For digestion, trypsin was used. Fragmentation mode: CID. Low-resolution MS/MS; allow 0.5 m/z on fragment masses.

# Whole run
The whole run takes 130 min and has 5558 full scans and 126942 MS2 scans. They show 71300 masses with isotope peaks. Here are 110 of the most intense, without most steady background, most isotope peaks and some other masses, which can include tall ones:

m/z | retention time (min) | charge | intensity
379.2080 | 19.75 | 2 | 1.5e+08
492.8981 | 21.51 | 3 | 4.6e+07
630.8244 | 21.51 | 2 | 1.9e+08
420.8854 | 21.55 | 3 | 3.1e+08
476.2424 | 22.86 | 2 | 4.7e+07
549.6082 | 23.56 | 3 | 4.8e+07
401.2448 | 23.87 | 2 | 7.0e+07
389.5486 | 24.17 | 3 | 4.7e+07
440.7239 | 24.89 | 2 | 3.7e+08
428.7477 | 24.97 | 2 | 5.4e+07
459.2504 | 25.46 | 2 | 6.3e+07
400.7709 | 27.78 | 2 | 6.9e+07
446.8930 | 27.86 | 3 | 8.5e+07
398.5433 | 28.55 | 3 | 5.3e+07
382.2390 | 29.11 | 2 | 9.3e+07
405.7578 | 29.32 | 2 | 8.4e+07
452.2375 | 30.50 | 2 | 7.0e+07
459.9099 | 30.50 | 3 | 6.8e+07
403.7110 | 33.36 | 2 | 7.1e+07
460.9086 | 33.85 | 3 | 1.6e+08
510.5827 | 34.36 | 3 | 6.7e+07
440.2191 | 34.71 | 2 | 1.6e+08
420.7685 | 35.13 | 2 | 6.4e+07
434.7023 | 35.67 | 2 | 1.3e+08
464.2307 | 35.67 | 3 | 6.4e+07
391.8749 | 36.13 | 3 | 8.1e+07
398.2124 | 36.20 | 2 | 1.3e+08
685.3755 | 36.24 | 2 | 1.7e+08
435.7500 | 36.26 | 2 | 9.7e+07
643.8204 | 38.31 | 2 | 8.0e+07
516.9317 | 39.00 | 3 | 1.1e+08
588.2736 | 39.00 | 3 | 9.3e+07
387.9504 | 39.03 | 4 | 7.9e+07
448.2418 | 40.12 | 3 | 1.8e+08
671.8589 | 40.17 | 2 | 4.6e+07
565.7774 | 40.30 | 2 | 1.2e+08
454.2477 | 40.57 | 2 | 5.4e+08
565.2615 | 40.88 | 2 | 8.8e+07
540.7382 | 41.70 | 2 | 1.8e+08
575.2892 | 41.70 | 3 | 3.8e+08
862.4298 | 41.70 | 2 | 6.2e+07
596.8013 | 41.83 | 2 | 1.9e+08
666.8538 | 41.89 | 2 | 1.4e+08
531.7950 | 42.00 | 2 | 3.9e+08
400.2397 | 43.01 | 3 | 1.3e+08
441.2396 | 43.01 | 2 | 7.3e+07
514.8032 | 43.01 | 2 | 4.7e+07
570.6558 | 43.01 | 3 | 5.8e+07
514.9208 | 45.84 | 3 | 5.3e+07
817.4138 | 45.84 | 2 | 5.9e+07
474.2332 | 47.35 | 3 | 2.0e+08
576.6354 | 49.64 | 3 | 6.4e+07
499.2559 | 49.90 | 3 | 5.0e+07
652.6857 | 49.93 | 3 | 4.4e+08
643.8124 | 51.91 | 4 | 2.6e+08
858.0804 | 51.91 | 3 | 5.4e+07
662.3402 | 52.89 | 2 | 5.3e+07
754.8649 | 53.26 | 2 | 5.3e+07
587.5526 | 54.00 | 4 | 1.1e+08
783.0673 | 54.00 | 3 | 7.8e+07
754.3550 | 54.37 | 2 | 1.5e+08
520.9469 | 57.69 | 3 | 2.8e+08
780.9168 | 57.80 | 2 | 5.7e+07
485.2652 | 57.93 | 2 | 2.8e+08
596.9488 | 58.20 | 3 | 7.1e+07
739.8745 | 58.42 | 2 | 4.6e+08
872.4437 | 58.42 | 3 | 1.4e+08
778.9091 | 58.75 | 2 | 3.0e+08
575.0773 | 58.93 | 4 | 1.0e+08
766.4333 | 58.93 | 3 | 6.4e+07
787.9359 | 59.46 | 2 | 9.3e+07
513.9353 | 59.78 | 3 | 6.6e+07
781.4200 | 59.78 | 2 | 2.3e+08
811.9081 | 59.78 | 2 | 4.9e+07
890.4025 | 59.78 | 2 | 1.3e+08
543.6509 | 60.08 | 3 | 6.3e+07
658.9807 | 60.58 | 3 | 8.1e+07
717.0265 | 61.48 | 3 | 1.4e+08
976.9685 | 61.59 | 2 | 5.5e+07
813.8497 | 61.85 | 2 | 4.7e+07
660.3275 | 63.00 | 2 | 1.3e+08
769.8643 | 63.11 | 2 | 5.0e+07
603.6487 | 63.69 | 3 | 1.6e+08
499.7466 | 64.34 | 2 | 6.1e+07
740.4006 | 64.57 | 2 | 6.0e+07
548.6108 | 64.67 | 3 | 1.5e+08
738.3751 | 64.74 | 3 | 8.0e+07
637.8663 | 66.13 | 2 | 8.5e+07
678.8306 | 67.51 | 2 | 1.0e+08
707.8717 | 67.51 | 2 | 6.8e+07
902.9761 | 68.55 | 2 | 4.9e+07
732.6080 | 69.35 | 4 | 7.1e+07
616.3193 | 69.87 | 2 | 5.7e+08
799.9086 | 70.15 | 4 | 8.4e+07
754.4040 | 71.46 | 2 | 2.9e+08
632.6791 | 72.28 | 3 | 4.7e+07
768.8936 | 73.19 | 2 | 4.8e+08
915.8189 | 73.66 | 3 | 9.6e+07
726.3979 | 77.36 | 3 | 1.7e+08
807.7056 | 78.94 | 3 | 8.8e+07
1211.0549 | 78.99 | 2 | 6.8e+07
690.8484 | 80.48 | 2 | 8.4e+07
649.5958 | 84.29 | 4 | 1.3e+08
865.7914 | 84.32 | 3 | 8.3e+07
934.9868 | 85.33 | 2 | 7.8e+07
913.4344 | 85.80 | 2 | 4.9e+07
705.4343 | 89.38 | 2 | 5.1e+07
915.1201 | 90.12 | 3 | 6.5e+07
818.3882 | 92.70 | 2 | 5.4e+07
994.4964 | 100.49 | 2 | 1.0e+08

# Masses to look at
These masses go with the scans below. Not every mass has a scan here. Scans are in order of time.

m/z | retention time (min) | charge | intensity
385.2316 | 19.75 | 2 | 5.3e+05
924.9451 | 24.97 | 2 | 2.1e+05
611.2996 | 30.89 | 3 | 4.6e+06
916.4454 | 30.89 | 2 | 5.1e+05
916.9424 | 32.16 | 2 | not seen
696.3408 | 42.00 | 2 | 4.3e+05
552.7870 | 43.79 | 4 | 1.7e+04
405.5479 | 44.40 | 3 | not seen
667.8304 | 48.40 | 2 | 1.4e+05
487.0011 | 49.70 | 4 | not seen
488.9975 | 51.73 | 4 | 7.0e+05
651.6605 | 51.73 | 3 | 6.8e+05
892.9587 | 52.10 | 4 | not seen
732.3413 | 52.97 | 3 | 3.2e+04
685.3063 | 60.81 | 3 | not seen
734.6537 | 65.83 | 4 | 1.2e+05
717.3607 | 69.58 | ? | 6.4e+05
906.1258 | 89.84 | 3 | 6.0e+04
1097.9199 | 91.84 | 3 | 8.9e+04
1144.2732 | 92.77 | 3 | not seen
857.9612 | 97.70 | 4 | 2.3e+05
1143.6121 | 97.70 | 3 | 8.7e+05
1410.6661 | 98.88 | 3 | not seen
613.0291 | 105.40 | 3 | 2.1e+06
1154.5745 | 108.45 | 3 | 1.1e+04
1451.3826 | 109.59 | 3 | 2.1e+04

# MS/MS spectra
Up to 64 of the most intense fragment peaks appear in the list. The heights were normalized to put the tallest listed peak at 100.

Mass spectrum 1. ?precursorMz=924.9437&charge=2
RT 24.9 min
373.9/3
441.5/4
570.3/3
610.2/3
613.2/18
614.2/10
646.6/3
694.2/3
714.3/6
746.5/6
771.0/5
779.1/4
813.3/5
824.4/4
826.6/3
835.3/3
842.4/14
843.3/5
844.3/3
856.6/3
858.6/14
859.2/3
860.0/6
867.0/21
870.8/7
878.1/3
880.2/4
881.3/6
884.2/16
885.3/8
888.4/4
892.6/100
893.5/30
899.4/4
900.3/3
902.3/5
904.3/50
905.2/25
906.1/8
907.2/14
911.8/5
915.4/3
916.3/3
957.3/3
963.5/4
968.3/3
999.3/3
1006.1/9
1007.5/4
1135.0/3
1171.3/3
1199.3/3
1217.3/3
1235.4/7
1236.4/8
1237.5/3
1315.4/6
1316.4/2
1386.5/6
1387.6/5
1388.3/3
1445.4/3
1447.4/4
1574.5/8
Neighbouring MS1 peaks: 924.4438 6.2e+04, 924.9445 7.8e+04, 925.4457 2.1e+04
Top hit: DQM[Oxidation]AATEQDKTPLQQK selected as M+1
Confidence: 90%
Marked peaks:
613.2 → y5
714.3 → y6 +T
842.4 → y7 +K
957.3 → y8 +D
1386.5 → y12
867.0 → y15++ +QM[Oxidation]A
1006.1 → b9
1235.4 → b11 +KT
1445.4 → b13 +PL
824.4 → y7-H2O
373.9 → b3-NH3
1217.3 → b11-H2O
915.4 → precursor-H2O++
843.3 → y7 iso1
1387.6 → y12 iso1

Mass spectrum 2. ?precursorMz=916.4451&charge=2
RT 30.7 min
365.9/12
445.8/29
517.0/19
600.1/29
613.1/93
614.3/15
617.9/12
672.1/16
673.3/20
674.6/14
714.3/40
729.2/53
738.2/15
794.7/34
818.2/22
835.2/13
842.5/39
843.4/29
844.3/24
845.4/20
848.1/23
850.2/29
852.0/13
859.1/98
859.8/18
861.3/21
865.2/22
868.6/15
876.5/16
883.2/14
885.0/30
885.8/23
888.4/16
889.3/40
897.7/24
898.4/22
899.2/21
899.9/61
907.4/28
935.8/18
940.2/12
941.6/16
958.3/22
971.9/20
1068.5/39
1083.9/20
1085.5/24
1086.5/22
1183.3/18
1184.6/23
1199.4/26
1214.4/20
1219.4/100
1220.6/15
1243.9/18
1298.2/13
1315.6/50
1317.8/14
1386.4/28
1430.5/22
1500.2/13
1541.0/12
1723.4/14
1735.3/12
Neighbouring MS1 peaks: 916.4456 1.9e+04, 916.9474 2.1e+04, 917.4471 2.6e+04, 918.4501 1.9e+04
Top hit: DQMAATEQDKTPLQQK
Confidence: 99%
Marked peaks:
613.1 → y5
714.3 → y6 +T
842.5 → y7 +K
1085.5 → y9 +QD
1214.4 → y10 +E
1315.6 → y11 +T
1386.4 → y12 +A
794.7 → y14++ +MA
859.1 → y15++ +Q
445.8 → b4
517.0 → b5 +A
1219.4 → b11
600.1 → b6-H2O
729.2 → b7-H2O or y13++
907.4 → precursor-H2O++
614.3 → y5 iso1

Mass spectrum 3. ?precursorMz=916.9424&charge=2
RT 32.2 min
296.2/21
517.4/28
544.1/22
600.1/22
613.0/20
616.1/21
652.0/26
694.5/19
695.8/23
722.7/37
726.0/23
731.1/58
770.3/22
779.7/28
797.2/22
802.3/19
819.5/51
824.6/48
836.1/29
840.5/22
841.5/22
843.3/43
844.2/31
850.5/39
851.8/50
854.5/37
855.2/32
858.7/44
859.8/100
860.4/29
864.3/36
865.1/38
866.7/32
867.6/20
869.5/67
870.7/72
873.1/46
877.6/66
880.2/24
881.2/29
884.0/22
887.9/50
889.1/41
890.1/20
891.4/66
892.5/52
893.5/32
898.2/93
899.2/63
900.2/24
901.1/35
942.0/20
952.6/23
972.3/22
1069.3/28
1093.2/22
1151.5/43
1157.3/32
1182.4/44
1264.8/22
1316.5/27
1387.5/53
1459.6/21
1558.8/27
Top hit: DQMAATEQDKTPLQ[Deamidated]QK
Confidence: 65%
Could also be: DQMAATEQ[Deamidated]DKTPLQQK - 10%; DQMAATEQDKTPLQQ[Deamidated]K - 10%
The site of the modification is ambiguous.
Marked peaks for the leading candidate:
517.4 → y4
843.3 → y7 +KTP
544.1 → y9++ +QD
1387.5 → y12 +ATE
694.5 → y12++
859.8 → y15++ +QMA
1558.8 → b14
972.3 → b9-H2O
1316.5 → b12 or y11

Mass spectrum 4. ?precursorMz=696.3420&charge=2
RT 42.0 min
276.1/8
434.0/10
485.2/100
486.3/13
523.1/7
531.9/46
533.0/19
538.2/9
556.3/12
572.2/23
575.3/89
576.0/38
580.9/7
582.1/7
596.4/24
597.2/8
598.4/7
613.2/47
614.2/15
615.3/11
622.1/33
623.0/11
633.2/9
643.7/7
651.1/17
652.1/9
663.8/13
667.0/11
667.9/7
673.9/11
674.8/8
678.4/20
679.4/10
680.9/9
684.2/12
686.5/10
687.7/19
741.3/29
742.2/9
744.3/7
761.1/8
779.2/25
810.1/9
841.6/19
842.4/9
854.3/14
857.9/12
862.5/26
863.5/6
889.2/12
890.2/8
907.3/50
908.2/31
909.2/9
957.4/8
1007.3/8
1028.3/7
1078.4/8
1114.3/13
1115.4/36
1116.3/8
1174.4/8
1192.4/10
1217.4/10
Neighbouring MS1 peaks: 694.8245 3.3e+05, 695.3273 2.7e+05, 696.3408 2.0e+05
Top hit: FTC[Carbamidomethyl]EIQGAPNVR
Confidence: 99%
Marked peaks:
485.2 → y4
556.3 → y5 +A
613.2 → y6 +G
741.3 → y7 +Q
854.3 → y8 +I
572.2 → y10++ +C[Carbamidomethyl]E
651.1 → b5
779.2 → b6 +Q
907.3 → b8 +GA
1217.4 → b11 +PNV
889.2 → b8-H2O
538.2 → y5-H2O or b4
486.3 → y4 iso1
614.2 → y6 iso1
652.1 → b5 iso1
742.2 → y7 iso1
908.2 → b8 iso1

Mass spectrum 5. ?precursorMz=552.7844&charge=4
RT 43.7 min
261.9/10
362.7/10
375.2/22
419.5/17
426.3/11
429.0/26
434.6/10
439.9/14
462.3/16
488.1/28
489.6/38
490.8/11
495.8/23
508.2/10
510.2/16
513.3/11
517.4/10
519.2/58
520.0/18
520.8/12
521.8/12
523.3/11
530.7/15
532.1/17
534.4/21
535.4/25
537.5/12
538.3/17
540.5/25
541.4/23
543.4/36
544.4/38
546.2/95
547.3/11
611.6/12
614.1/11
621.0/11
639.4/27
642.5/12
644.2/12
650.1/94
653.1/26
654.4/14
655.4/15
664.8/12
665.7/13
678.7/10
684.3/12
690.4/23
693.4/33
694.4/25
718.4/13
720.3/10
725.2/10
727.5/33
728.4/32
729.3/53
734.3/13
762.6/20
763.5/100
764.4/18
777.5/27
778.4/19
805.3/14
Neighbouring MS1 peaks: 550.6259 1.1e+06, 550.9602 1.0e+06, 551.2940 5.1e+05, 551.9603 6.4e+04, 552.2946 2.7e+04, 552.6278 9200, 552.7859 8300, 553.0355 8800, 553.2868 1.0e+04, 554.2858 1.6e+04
Top hit: FRGQAEDRQPVTVADYISR
Confidence: 99%
Marked peaks:
261.9 → y2 +SR
375.2 → y3 +I
538.3 → y4 +Y
653.1 → y5 +D
693.4 → b12++

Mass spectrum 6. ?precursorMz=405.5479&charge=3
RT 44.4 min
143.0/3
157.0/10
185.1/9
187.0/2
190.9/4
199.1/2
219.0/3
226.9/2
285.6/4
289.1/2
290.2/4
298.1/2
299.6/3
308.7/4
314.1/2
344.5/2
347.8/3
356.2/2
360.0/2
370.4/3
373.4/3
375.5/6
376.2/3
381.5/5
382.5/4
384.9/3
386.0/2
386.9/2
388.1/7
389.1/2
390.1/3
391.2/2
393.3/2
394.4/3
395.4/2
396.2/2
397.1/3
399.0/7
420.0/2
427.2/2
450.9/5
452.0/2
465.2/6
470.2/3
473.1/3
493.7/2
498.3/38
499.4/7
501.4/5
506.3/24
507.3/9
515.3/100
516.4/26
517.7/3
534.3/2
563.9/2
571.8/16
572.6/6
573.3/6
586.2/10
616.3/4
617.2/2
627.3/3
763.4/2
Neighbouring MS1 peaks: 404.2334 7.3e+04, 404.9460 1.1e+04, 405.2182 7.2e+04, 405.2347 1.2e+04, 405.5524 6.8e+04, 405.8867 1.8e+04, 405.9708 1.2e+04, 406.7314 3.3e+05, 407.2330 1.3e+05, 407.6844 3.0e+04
Top hit: ALEHFPMLQK selected as M+1
Confidence: 90%
Marked peaks:
388.1 → y3 +LQK
616.3 → y5 +PM
308.7 → y5++
515.3 → y8++ +EHF
571.8 → y9++ +L
185.1 → b2 +AL
314.1 → b3 +E
506.3 → y8-H2O++
157.0 → a2
389.1 → y3 iso1
617.2 → y5 iso1

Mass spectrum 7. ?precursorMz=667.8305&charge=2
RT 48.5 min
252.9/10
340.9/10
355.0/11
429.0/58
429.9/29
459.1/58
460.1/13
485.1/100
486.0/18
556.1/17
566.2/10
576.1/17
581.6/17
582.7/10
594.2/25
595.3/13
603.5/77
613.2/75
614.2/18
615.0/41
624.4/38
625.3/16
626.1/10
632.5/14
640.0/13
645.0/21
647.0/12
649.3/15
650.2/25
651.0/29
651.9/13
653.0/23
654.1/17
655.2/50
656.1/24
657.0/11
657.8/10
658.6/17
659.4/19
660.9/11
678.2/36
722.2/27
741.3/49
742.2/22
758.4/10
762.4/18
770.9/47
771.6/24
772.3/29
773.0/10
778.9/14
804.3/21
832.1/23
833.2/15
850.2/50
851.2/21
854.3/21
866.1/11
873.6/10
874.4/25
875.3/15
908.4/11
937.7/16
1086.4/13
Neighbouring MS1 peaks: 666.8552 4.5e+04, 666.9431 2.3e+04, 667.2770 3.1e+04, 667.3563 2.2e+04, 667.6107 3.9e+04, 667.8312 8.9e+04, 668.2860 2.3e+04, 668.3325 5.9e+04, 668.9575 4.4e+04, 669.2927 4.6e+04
Relative to scan 4, this peptide measures about 57.02 Da lighter. Recurring here: scan 4's y4, y5, y6, y7 and y8. Moved by the same mass: scan 4's b5 to 594.2, b6 to 722.2, b8 to 850.2.
Top hit: FTCEIQGAPNVR
Confidence: 99%
Marked peaks:
485.1 → y4
556.1 → y5 +A
613.2 → y6 +G
741.3 → y7 +Q
854.3 → y8 +I
1086.4 → y10 +CE
594.2 → b5
722.2 → b6 +Q
850.2 → b8 +GA
576.1 → b5-H2O
566.2 → a5
658.6 → precursor-H2O++
486.0 → y4 iso1
595.3 → b5 iso1
614.2 → y6 iso1
742.2 → y7 iso1
851.2 → b8 iso1

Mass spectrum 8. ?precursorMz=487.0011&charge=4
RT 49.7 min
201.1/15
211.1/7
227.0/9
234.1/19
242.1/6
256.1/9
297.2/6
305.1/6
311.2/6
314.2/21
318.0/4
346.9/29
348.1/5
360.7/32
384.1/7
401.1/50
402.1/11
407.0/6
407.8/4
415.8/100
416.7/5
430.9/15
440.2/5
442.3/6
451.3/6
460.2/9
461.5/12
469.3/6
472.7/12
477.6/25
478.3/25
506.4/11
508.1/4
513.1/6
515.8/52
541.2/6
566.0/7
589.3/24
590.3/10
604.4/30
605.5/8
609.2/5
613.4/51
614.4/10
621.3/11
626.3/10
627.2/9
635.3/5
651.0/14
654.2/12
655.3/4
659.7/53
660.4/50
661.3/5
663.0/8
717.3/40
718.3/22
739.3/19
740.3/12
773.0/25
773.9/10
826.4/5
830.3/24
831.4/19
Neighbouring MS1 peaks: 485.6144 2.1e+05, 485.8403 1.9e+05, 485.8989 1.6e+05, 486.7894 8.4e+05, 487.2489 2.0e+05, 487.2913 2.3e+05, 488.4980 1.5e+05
Top hit: LHPC[Carbamidomethyl]LVNFHSLPEPER
Confidence: 99%
Marked peaks:
401.1 → y3 +PER
201.1 → y3++
314.2 → y5++ +PE
613.4 → y10++
663.0 → y11++ +V
508.1 → b4
621.3 → b5 +L
311.2 → b5++
360.7 → b6++ +V
659.7 → b11++
773.0 → b13++ +PE
515.8 → b13+++
609.2 → y5-H2O
651.0 → b11-H2O++
402.1 → y3 iso1

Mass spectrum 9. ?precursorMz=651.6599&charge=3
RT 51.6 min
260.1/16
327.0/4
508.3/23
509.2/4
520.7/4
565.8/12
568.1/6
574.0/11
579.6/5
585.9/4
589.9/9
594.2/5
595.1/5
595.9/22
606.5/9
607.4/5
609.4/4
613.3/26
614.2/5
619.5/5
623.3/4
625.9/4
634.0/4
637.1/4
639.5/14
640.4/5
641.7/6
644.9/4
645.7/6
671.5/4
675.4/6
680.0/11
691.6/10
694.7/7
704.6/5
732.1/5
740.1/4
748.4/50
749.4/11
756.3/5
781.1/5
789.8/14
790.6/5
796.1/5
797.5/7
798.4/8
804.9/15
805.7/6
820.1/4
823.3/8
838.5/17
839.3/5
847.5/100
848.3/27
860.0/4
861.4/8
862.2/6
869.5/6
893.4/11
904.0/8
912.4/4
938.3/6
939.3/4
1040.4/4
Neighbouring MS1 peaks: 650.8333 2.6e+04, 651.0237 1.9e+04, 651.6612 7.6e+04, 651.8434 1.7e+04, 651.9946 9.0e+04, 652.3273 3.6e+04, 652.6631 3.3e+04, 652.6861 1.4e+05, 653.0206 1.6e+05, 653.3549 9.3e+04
Top hit: DTQLHLDDALRGQDDLK
Confidence: 50%
Could also be: DTQLHLDDAIRGQDDLK - 50%
I/L variants: identical fragment masses.
Marked peaks for the leading candidate:
260.1 → y2 +LK
675.4 → y6
508.3 → y9++ +ALR
565.8 → y10++ +D
623.3 → y11++ +D
680.0 → y12++ +L
748.4 → y13++ +H
804.9 → y14++ +L
613.3 → y16+++ +TQ
823.3 → b7
938.3 → b8 +D
789.8 → b14++
847.5 → b15++ +D
904.0 → b16++ +L
838.5 → b15-H2O++
939.3 → b8 iso1

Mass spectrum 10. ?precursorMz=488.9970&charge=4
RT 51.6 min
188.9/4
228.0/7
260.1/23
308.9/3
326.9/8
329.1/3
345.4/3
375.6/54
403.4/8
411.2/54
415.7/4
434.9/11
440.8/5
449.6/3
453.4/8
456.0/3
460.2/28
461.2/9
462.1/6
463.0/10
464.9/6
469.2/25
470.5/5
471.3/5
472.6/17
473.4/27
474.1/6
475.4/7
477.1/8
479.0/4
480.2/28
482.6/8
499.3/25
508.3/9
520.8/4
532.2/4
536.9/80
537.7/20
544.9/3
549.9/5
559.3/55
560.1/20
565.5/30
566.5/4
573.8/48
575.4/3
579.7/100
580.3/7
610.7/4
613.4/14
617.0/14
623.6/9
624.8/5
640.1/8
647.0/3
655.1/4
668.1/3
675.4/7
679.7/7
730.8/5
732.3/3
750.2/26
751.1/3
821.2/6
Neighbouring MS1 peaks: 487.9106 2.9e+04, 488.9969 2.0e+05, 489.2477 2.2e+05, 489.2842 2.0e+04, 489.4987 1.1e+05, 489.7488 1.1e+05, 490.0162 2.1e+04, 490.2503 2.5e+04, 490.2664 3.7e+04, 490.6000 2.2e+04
Top hit: DTQLHLDDALRGQDDLK
Confidence: 50%
Could also be: DTQLHLDDAIRGQDDLK - 50%
I/L variants: identical fragment masses.
Marked peaks for the leading candidate:
260.1 → y2 +LK
675.4 → y6
472.6 → y8++ +LR
508.3 → y9++ +A
623.6 → y11++ +DD
536.9 → y14+++ +LHL
579.7 → y15+++ +Q
613.4 → y16+++ +T
640.1 → b11++
499.3 → y9-H2O++ or y13+++
565.5 → b15+++ or y10++

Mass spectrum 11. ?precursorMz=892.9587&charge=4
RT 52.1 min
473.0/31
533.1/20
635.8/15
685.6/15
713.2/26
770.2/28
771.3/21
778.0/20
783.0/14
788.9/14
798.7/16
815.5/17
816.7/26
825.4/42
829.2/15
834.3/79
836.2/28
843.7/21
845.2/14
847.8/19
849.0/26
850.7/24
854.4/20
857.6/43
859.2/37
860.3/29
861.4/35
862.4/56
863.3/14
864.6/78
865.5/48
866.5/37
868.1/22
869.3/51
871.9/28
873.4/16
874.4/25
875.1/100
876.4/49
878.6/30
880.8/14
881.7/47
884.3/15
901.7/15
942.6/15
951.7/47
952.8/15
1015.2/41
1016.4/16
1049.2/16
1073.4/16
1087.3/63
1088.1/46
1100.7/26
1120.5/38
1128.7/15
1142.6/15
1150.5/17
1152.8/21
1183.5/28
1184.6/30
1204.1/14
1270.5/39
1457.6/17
Top hit: LPVNSGVEVEREDNEPPPLQVSPTSKPTVPNDK
Confidence: 90%
Marked peaks:
473.0 → y4
770.2 → y7 +PTV
1183.5 → y11
1270.5 → y12 +S
635.8 → y12++
854.4 → y16++
951.7 → y18++ +PP
1073.4 → y20++ +NE
1049.2 → y29+++
1087.3 → y30+++ +N
1120.5 → y31+++ +V
834.3 → b15++
1100.7 → b20++
1150.5 → b21++ +V
1184.6 → b22-H2O++

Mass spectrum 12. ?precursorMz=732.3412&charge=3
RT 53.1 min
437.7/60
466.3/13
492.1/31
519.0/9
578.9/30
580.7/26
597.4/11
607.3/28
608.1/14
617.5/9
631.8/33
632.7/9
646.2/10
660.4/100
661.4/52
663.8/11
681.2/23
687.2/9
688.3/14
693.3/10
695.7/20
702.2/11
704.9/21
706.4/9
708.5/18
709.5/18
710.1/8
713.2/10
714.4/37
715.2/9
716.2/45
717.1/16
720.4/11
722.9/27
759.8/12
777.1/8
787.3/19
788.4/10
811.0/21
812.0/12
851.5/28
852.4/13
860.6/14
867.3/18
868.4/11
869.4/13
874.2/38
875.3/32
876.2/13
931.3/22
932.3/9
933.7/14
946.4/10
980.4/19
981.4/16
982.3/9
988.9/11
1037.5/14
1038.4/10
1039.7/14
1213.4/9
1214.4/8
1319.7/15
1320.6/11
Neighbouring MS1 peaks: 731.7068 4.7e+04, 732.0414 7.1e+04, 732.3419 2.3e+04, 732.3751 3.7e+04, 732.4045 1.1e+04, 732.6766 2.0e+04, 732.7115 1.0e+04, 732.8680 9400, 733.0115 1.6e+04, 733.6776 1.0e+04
Top hit: SMEQVCGGDKPYIAPSDLER
Confidence: 99%
Marked peaks:
716.2 → y6
787.3 → y7 +A
580.7 → y10++ +PYI
702.2 → y12++ +DK
811.0 → y15++ +CGG
860.6 → y16++ +V
988.9 → y18++ +EQ
704.9 → b13++
946.4 → b18++
717.1 → y6 iso1
788.4 → y7 iso1

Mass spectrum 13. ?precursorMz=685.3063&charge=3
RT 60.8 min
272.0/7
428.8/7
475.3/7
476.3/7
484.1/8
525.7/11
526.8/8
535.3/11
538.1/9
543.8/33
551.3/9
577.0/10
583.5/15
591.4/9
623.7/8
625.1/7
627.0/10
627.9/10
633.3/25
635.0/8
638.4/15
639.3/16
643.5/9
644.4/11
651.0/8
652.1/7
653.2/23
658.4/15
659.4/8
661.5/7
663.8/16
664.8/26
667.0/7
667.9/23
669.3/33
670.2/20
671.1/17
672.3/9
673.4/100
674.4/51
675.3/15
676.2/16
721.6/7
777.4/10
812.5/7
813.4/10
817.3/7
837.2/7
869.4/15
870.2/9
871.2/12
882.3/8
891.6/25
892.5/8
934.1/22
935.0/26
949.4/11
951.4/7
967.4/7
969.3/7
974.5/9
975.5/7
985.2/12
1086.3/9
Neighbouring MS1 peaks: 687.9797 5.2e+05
Top hit: REPDSNGGGPTTTGGPPAGAEE
Confidence: 60%
Marked peaks:
813.4 → b8
967.4 → b10 +GP
949.4 → b10-H2O
627.0 → b13-H2O++

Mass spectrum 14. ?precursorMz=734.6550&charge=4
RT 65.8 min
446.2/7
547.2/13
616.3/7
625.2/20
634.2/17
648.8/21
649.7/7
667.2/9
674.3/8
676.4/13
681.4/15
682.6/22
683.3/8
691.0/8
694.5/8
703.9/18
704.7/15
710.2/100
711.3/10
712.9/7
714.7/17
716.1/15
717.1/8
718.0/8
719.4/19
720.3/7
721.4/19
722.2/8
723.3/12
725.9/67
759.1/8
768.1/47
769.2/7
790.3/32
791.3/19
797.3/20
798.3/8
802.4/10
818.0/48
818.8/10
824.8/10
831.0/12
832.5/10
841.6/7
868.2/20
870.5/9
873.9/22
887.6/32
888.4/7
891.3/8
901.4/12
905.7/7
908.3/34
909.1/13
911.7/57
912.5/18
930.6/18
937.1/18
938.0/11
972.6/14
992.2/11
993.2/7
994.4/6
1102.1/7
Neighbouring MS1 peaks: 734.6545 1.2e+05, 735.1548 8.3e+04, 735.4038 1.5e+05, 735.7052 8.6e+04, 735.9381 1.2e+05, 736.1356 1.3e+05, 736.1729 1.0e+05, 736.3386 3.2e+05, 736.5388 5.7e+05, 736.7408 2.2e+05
Top hit: KNMLFSGTNIAAGKAVGIVATTGVSTEIGK
Confidence: 99%
Marked peaks:
446.2 → y4
547.2 → y5 +T
790.3 → y8 +GVS
891.3 → y9 +T
721.4 → b6
802.4 → b16++
887.6 → b18++ +GI
937.1 → b19++ +V
1102.1 → b23++
911.7 → b28+++
625.2 → b19+++ or b12++
634.2 → y6 or b5
768.1 → y25+++ or b24+++
831.0 → b17++ or b26+++
722.2 → b6 iso1
791.3 → y8 iso1

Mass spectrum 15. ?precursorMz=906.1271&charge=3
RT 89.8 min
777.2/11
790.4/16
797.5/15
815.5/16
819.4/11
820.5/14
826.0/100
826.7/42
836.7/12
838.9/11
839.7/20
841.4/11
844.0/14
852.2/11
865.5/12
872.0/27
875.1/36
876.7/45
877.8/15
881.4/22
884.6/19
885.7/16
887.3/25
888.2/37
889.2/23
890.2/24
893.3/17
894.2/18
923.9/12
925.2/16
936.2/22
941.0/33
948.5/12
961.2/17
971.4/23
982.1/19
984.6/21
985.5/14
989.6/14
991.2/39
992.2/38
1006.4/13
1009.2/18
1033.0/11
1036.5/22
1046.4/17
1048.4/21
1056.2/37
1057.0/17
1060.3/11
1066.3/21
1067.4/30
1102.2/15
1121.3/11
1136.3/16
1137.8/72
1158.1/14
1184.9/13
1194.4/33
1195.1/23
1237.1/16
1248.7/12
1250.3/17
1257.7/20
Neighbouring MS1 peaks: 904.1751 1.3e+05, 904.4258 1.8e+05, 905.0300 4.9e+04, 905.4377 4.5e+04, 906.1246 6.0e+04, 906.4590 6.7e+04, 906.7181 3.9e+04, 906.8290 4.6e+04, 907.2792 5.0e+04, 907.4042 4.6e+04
Top hit: DDVLYETETPPDLEKGVCELLIPK
Confidence: 99%
Marked peaks:
815.5 → y7
971.4 → y9 +GV
826.0 → y15++
876.7 → y16++ +T
941.0 → y17++ +E
1056.2 → y19++ +ET
1137.8 → y20++ +Y
1194.4 → y21++ +L
1066.3 → b9
1067.4 → b19++
1237.1 → b22++ +LLI

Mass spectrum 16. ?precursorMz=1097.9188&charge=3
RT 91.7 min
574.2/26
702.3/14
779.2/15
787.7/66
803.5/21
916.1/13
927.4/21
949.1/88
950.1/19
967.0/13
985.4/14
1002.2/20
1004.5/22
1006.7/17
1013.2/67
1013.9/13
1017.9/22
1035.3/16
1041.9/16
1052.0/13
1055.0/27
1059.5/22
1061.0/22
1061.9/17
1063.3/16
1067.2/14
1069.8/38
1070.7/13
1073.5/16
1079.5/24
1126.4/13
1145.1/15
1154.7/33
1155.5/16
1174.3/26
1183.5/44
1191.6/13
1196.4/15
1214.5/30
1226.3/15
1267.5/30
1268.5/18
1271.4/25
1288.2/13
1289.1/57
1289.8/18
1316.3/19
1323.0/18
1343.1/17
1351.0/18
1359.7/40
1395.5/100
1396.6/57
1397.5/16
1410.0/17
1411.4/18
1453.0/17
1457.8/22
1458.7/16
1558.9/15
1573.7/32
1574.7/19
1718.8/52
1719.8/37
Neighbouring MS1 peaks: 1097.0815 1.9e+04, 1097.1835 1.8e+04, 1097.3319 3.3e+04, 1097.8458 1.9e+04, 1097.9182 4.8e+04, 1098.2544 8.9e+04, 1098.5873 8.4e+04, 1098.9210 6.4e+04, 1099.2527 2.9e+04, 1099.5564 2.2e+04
Top hit: VAEEVADGGVGGILQPLIPLESGSSLTQTLNAR
Confidence: 90%
Marked peaks:
574.2 → y5
702.3 → y6 +Q
1573.7 → y15
949.1 → y18++ +PLI
1013.2 → y19++ +Q
1069.8 → y20++ +L
1154.7 → y22++ +GI
1183.5 → y23++ +G
1289.8 → y26++ +GGV
927.4 → b10
1267.5 → b14
1395.5 → b15 +Q
803.5 → b17++ +PL
1718.8 → b18 +I
1145.1 → b24++
1359.7 → b28++
1410.0 → b29++ +T
985.4 → y9-H2O
1457.8 → b30-H2O++
1073.5 → y10-NH3 or b22++
1126.4 → y21++ or a13
1268.5 → b14 iso1
1396.6 → b15 iso1
1574.7 → y15 iso1
1719.8 → b18 iso1

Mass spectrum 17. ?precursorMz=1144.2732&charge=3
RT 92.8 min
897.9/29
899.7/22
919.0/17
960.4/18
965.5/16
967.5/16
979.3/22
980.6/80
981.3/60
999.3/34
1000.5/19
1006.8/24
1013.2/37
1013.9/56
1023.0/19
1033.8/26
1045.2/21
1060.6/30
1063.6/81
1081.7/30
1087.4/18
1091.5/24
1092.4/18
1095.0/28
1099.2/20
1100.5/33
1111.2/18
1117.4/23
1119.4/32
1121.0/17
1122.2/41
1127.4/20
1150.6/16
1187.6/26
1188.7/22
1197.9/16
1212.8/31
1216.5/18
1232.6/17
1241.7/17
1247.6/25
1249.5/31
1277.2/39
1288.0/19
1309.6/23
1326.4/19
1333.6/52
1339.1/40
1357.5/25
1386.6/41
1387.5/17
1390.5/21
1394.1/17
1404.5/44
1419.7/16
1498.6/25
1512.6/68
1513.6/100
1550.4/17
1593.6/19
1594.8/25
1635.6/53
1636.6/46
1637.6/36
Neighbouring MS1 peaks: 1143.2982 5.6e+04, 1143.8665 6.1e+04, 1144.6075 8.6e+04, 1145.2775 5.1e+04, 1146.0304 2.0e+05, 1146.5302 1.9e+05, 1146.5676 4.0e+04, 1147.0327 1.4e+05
Top hit: EIYPYVIQELRPTLN[Deamidated]ELGISTPEELGLDKV selected as M+1
Confidence: 70%
Could also be: EIYPYVIQ[Deamidated]ELRPTLN[Deamidated]ELGISTPEELGLDKV - 15%
Either deamidation, or the instrument picked a heavier isotope.
Marked peaks for the leading candidate:
999.3 → y9
1100.5 → y10 +T
1187.6 → y11 +S
1357.5 → y13 +GI
1013.9 → y19++
1091.5 → y20++ +R
1212.8 → y22++ +EL
1333.6 → y24++ +IQ
1512.6 → y27++ +PYV
1404.5 → b11
980.6 → b16++
1122.2 → b19++ +LGI
1216.5 → b21++ +ST
1117.4 → b9-H2O
1386.6 → b11-H2O
1000.5 → y9 iso1
1188.7 → y11 iso1
1387.5 → b11-H2O iso1

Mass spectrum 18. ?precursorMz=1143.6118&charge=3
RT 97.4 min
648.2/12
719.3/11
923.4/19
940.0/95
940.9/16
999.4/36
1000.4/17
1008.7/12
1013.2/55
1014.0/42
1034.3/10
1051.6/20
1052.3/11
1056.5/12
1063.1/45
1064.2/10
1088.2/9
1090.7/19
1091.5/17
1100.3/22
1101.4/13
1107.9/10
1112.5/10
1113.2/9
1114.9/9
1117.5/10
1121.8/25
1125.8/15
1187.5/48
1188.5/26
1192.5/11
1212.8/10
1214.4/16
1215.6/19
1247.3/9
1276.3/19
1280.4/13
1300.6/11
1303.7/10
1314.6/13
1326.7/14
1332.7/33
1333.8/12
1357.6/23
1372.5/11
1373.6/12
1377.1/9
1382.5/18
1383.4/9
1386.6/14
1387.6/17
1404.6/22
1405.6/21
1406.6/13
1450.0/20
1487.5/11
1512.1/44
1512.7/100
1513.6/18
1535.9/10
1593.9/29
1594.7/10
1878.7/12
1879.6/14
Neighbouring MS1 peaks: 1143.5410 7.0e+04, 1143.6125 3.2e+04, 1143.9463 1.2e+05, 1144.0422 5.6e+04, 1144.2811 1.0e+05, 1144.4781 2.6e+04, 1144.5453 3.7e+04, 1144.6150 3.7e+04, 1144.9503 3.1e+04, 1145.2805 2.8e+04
Top hit: EIYPYVIQELRPTLNELGISTPEELGLDKV
Confidence: 90%
Marked peaks:
999.4 → y9
1187.5 → y11 +ST
1300.6 → y12 +I
1357.6 → y13 +G
1013.2 → y19++
1091.5 → y20++ +R
1276.3 → y23++ +QEL
1332.7 → y24++ +I
1382.5 → y25++ +V
1512.7 → y27++ +PY
1008.7 → y27+++
1593.9 → y28++ +Y
1063.1 → y28+++
1404.6 → b11
1121.8 → b19++
1215.6 → b21++ +ST
648.2 → b5-H2O
1117.5 → b9-H2O
1386.6 → b11-H2O
1387.6 → b11-NH3
1112.5 → b19-H2O++
1000.4 → y9 iso1
1188.5 → y11 iso1
1405.6 → b11 iso1

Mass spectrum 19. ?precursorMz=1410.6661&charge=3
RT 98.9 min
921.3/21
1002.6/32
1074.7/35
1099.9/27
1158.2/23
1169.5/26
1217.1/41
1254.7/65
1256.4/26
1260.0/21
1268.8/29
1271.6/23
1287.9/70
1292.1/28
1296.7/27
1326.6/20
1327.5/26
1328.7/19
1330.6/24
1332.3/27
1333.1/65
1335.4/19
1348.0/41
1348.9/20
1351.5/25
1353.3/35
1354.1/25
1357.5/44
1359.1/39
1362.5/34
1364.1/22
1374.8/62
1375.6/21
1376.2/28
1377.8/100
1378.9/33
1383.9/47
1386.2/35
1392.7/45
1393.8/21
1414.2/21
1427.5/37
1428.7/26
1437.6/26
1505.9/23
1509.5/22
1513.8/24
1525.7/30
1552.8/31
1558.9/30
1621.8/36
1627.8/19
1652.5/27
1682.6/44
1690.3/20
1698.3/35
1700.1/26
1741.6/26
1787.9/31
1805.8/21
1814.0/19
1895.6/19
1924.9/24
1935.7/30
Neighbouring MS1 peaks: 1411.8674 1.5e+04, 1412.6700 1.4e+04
Top hit: none found

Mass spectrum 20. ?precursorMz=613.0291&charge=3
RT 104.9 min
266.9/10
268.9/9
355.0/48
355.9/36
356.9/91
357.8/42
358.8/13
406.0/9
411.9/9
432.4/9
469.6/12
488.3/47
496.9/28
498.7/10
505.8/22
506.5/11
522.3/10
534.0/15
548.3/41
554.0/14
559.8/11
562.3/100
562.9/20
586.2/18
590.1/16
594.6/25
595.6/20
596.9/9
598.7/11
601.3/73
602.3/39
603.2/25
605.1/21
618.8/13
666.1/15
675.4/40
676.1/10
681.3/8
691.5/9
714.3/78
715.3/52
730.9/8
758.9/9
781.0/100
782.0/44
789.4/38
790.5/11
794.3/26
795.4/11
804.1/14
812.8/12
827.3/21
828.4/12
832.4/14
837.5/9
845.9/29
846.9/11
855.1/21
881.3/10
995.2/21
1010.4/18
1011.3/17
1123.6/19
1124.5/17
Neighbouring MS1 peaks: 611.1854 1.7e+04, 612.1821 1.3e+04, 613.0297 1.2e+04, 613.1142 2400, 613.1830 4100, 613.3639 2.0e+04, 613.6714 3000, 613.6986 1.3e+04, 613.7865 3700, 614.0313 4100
Top hit: KYLEFISEIIIEVLK
Confidence: 99%
Marked peaks:
488.3 → y4
601.3 → y5 +I
714.3 → y6 +I
522.3 → y9++ +SEI
855.1 → y14++
534.0 → b4
681.3 → b5 +F
794.3 → b6 +I
881.3 → b7 +S
1010.4 → b8 +E
505.8 → b8++
1123.6 → b9 +I
562.3 → b9++
618.8 → b10++ +I
675.4 → b11++ +I
789.4 → b13++ +EV
432.4 → b7-H2O++
496.9 → b8-H2O++
845.9 → b14++ or y14-H2O++
795.4 → b6 iso1
1124.5 → b9 iso1

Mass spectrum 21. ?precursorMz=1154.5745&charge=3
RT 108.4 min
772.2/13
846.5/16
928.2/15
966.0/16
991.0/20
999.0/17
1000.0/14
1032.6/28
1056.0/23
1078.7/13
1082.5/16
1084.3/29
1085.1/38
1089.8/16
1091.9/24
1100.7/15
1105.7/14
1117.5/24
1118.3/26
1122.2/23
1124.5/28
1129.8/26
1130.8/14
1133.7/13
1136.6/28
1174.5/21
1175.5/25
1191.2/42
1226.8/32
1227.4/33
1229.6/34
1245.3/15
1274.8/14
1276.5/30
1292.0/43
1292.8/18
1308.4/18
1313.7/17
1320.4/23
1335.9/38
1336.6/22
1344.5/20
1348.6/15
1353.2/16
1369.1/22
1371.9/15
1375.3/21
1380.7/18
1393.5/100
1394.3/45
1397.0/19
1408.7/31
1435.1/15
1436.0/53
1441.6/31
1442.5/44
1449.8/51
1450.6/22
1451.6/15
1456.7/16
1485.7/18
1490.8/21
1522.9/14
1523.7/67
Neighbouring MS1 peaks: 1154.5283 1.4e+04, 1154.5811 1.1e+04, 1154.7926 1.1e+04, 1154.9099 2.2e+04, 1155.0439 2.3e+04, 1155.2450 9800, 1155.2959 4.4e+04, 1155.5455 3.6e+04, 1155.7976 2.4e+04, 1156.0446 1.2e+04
Top hit: LAAC[Carbamidomethyl]FLDSMATLGLAAYGYGIRYEFGIFNQK selected as M+1
Confidence: 35%
Marked peaks:
928.2 → y15++
999.0 → y17++ +AA
1084.3 → y19++ +GL
1191.2 → y21++ +TL
1226.8 → y22++ +A
1292.0 → y23++ +M
1335.9 → y24++ +S
1393.5 → y25++ +D
1449.8 → y26++ +L
1523.7 → y27++ +F
1276.5 → b12-H2O

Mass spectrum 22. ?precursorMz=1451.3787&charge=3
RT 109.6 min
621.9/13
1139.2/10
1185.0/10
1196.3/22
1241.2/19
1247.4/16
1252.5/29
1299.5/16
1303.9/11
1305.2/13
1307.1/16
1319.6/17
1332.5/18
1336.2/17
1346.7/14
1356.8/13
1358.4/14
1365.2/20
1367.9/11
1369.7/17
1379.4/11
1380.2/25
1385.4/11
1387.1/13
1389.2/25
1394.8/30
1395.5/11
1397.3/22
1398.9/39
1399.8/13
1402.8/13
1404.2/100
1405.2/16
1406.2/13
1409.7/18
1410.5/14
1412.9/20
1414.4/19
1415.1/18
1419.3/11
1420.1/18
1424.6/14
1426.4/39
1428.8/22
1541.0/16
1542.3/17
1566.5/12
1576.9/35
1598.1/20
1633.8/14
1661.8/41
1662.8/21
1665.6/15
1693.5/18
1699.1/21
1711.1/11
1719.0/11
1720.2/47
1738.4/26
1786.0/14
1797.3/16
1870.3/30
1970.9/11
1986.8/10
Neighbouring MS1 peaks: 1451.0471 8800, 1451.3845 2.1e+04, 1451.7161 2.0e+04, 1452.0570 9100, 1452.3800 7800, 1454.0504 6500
Top hit: AAPFNNWLDGAIEDLQDVWLVHSVEETQSLLTAHEQFK selected as M+1
Confidence: 25%
Could also be: AAPFN[Deamidated]NWLDGAIEDLQDVWLVHSVEETQSLLTAHEQFK - 25%; AAPFNN[Deamidated]WLDGAIEDLQDVWLVHSVEETQSLLTAHEQFK - 25%
Marked peaks for the leading candidate:
1402.8 → y12
1241.2 → y21++
1419.3 → y24++ +LQD
1598.1 → y27++ +IED
1661.8 → y29++ +GA
1404.2 → y36+++
1185.0 → b21++
1797.3 → b32++

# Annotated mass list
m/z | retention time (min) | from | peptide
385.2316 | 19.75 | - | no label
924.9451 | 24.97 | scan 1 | DQM[Oxidation]AATEQDKTPLQQK selected as M+1
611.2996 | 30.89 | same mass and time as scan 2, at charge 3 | DQMAATEQDKTPLQQK
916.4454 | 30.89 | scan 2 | DQMAATEQDKTPLQQK
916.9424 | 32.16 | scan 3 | DQMAATEQDKTPLQ[Deamidated]QK (site uncertain)
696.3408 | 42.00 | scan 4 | FTC[Carbamidomethyl]EIQGAPNVR
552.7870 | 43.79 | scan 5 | FRGQAEDRQPVTVADYISR
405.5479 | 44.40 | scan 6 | ALEHFPMLQK selected as M+1
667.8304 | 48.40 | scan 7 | FTCEIQGAPNVR
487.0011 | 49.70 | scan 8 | LHPC[Carbamidomethyl]LVNFHSLPEPER
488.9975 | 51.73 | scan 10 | DTQLHLDDALRGQDDLK (I or L uncertain)
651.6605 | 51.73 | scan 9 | DTQLHLDDALRGQDDLK (I or L uncertain)
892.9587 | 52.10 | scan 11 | LPVNSGVEVEREDNEPPPLQVSPTSKPTVPNDK
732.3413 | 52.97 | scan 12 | SMEQVCGGDKPYIAPSDLER
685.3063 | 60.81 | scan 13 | REPDSNGGGPTTTGGPPAGAEE (uncertain)
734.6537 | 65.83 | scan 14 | KNMLFSGTNIAAGKAVGIVATTGVSTEIGK
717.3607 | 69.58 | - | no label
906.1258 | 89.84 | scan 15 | DDVLYETETPPDLEKGVCELLIPK
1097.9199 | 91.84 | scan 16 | VAEEVADGGVGGILQPLIPLESGSSLTQTLNAR
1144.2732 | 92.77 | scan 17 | EIYPYVIQELRPTLN[Deamidated]ELGISTPEELGLDKV selected as M+1 (uncertain)
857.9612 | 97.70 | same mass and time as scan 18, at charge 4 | EIYPYVIQELRPTLNELGISTPEELGLDKV
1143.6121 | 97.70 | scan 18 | EIYPYVIQELRPTLNELGISTPEELGLDKV
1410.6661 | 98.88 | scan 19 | no label
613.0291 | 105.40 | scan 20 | KYLEFISEIIIEVLK
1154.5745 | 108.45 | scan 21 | LAAC[Carbamidomethyl]FLDSMATLGLAAYGYGIRYEFGIFNQK selected as M+1 (only a guess)
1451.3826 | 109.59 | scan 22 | AAPFNNWLDGAIEDLQDVWLVHSVEETQSLLTAHEQFK selected as M+1 (only a guess)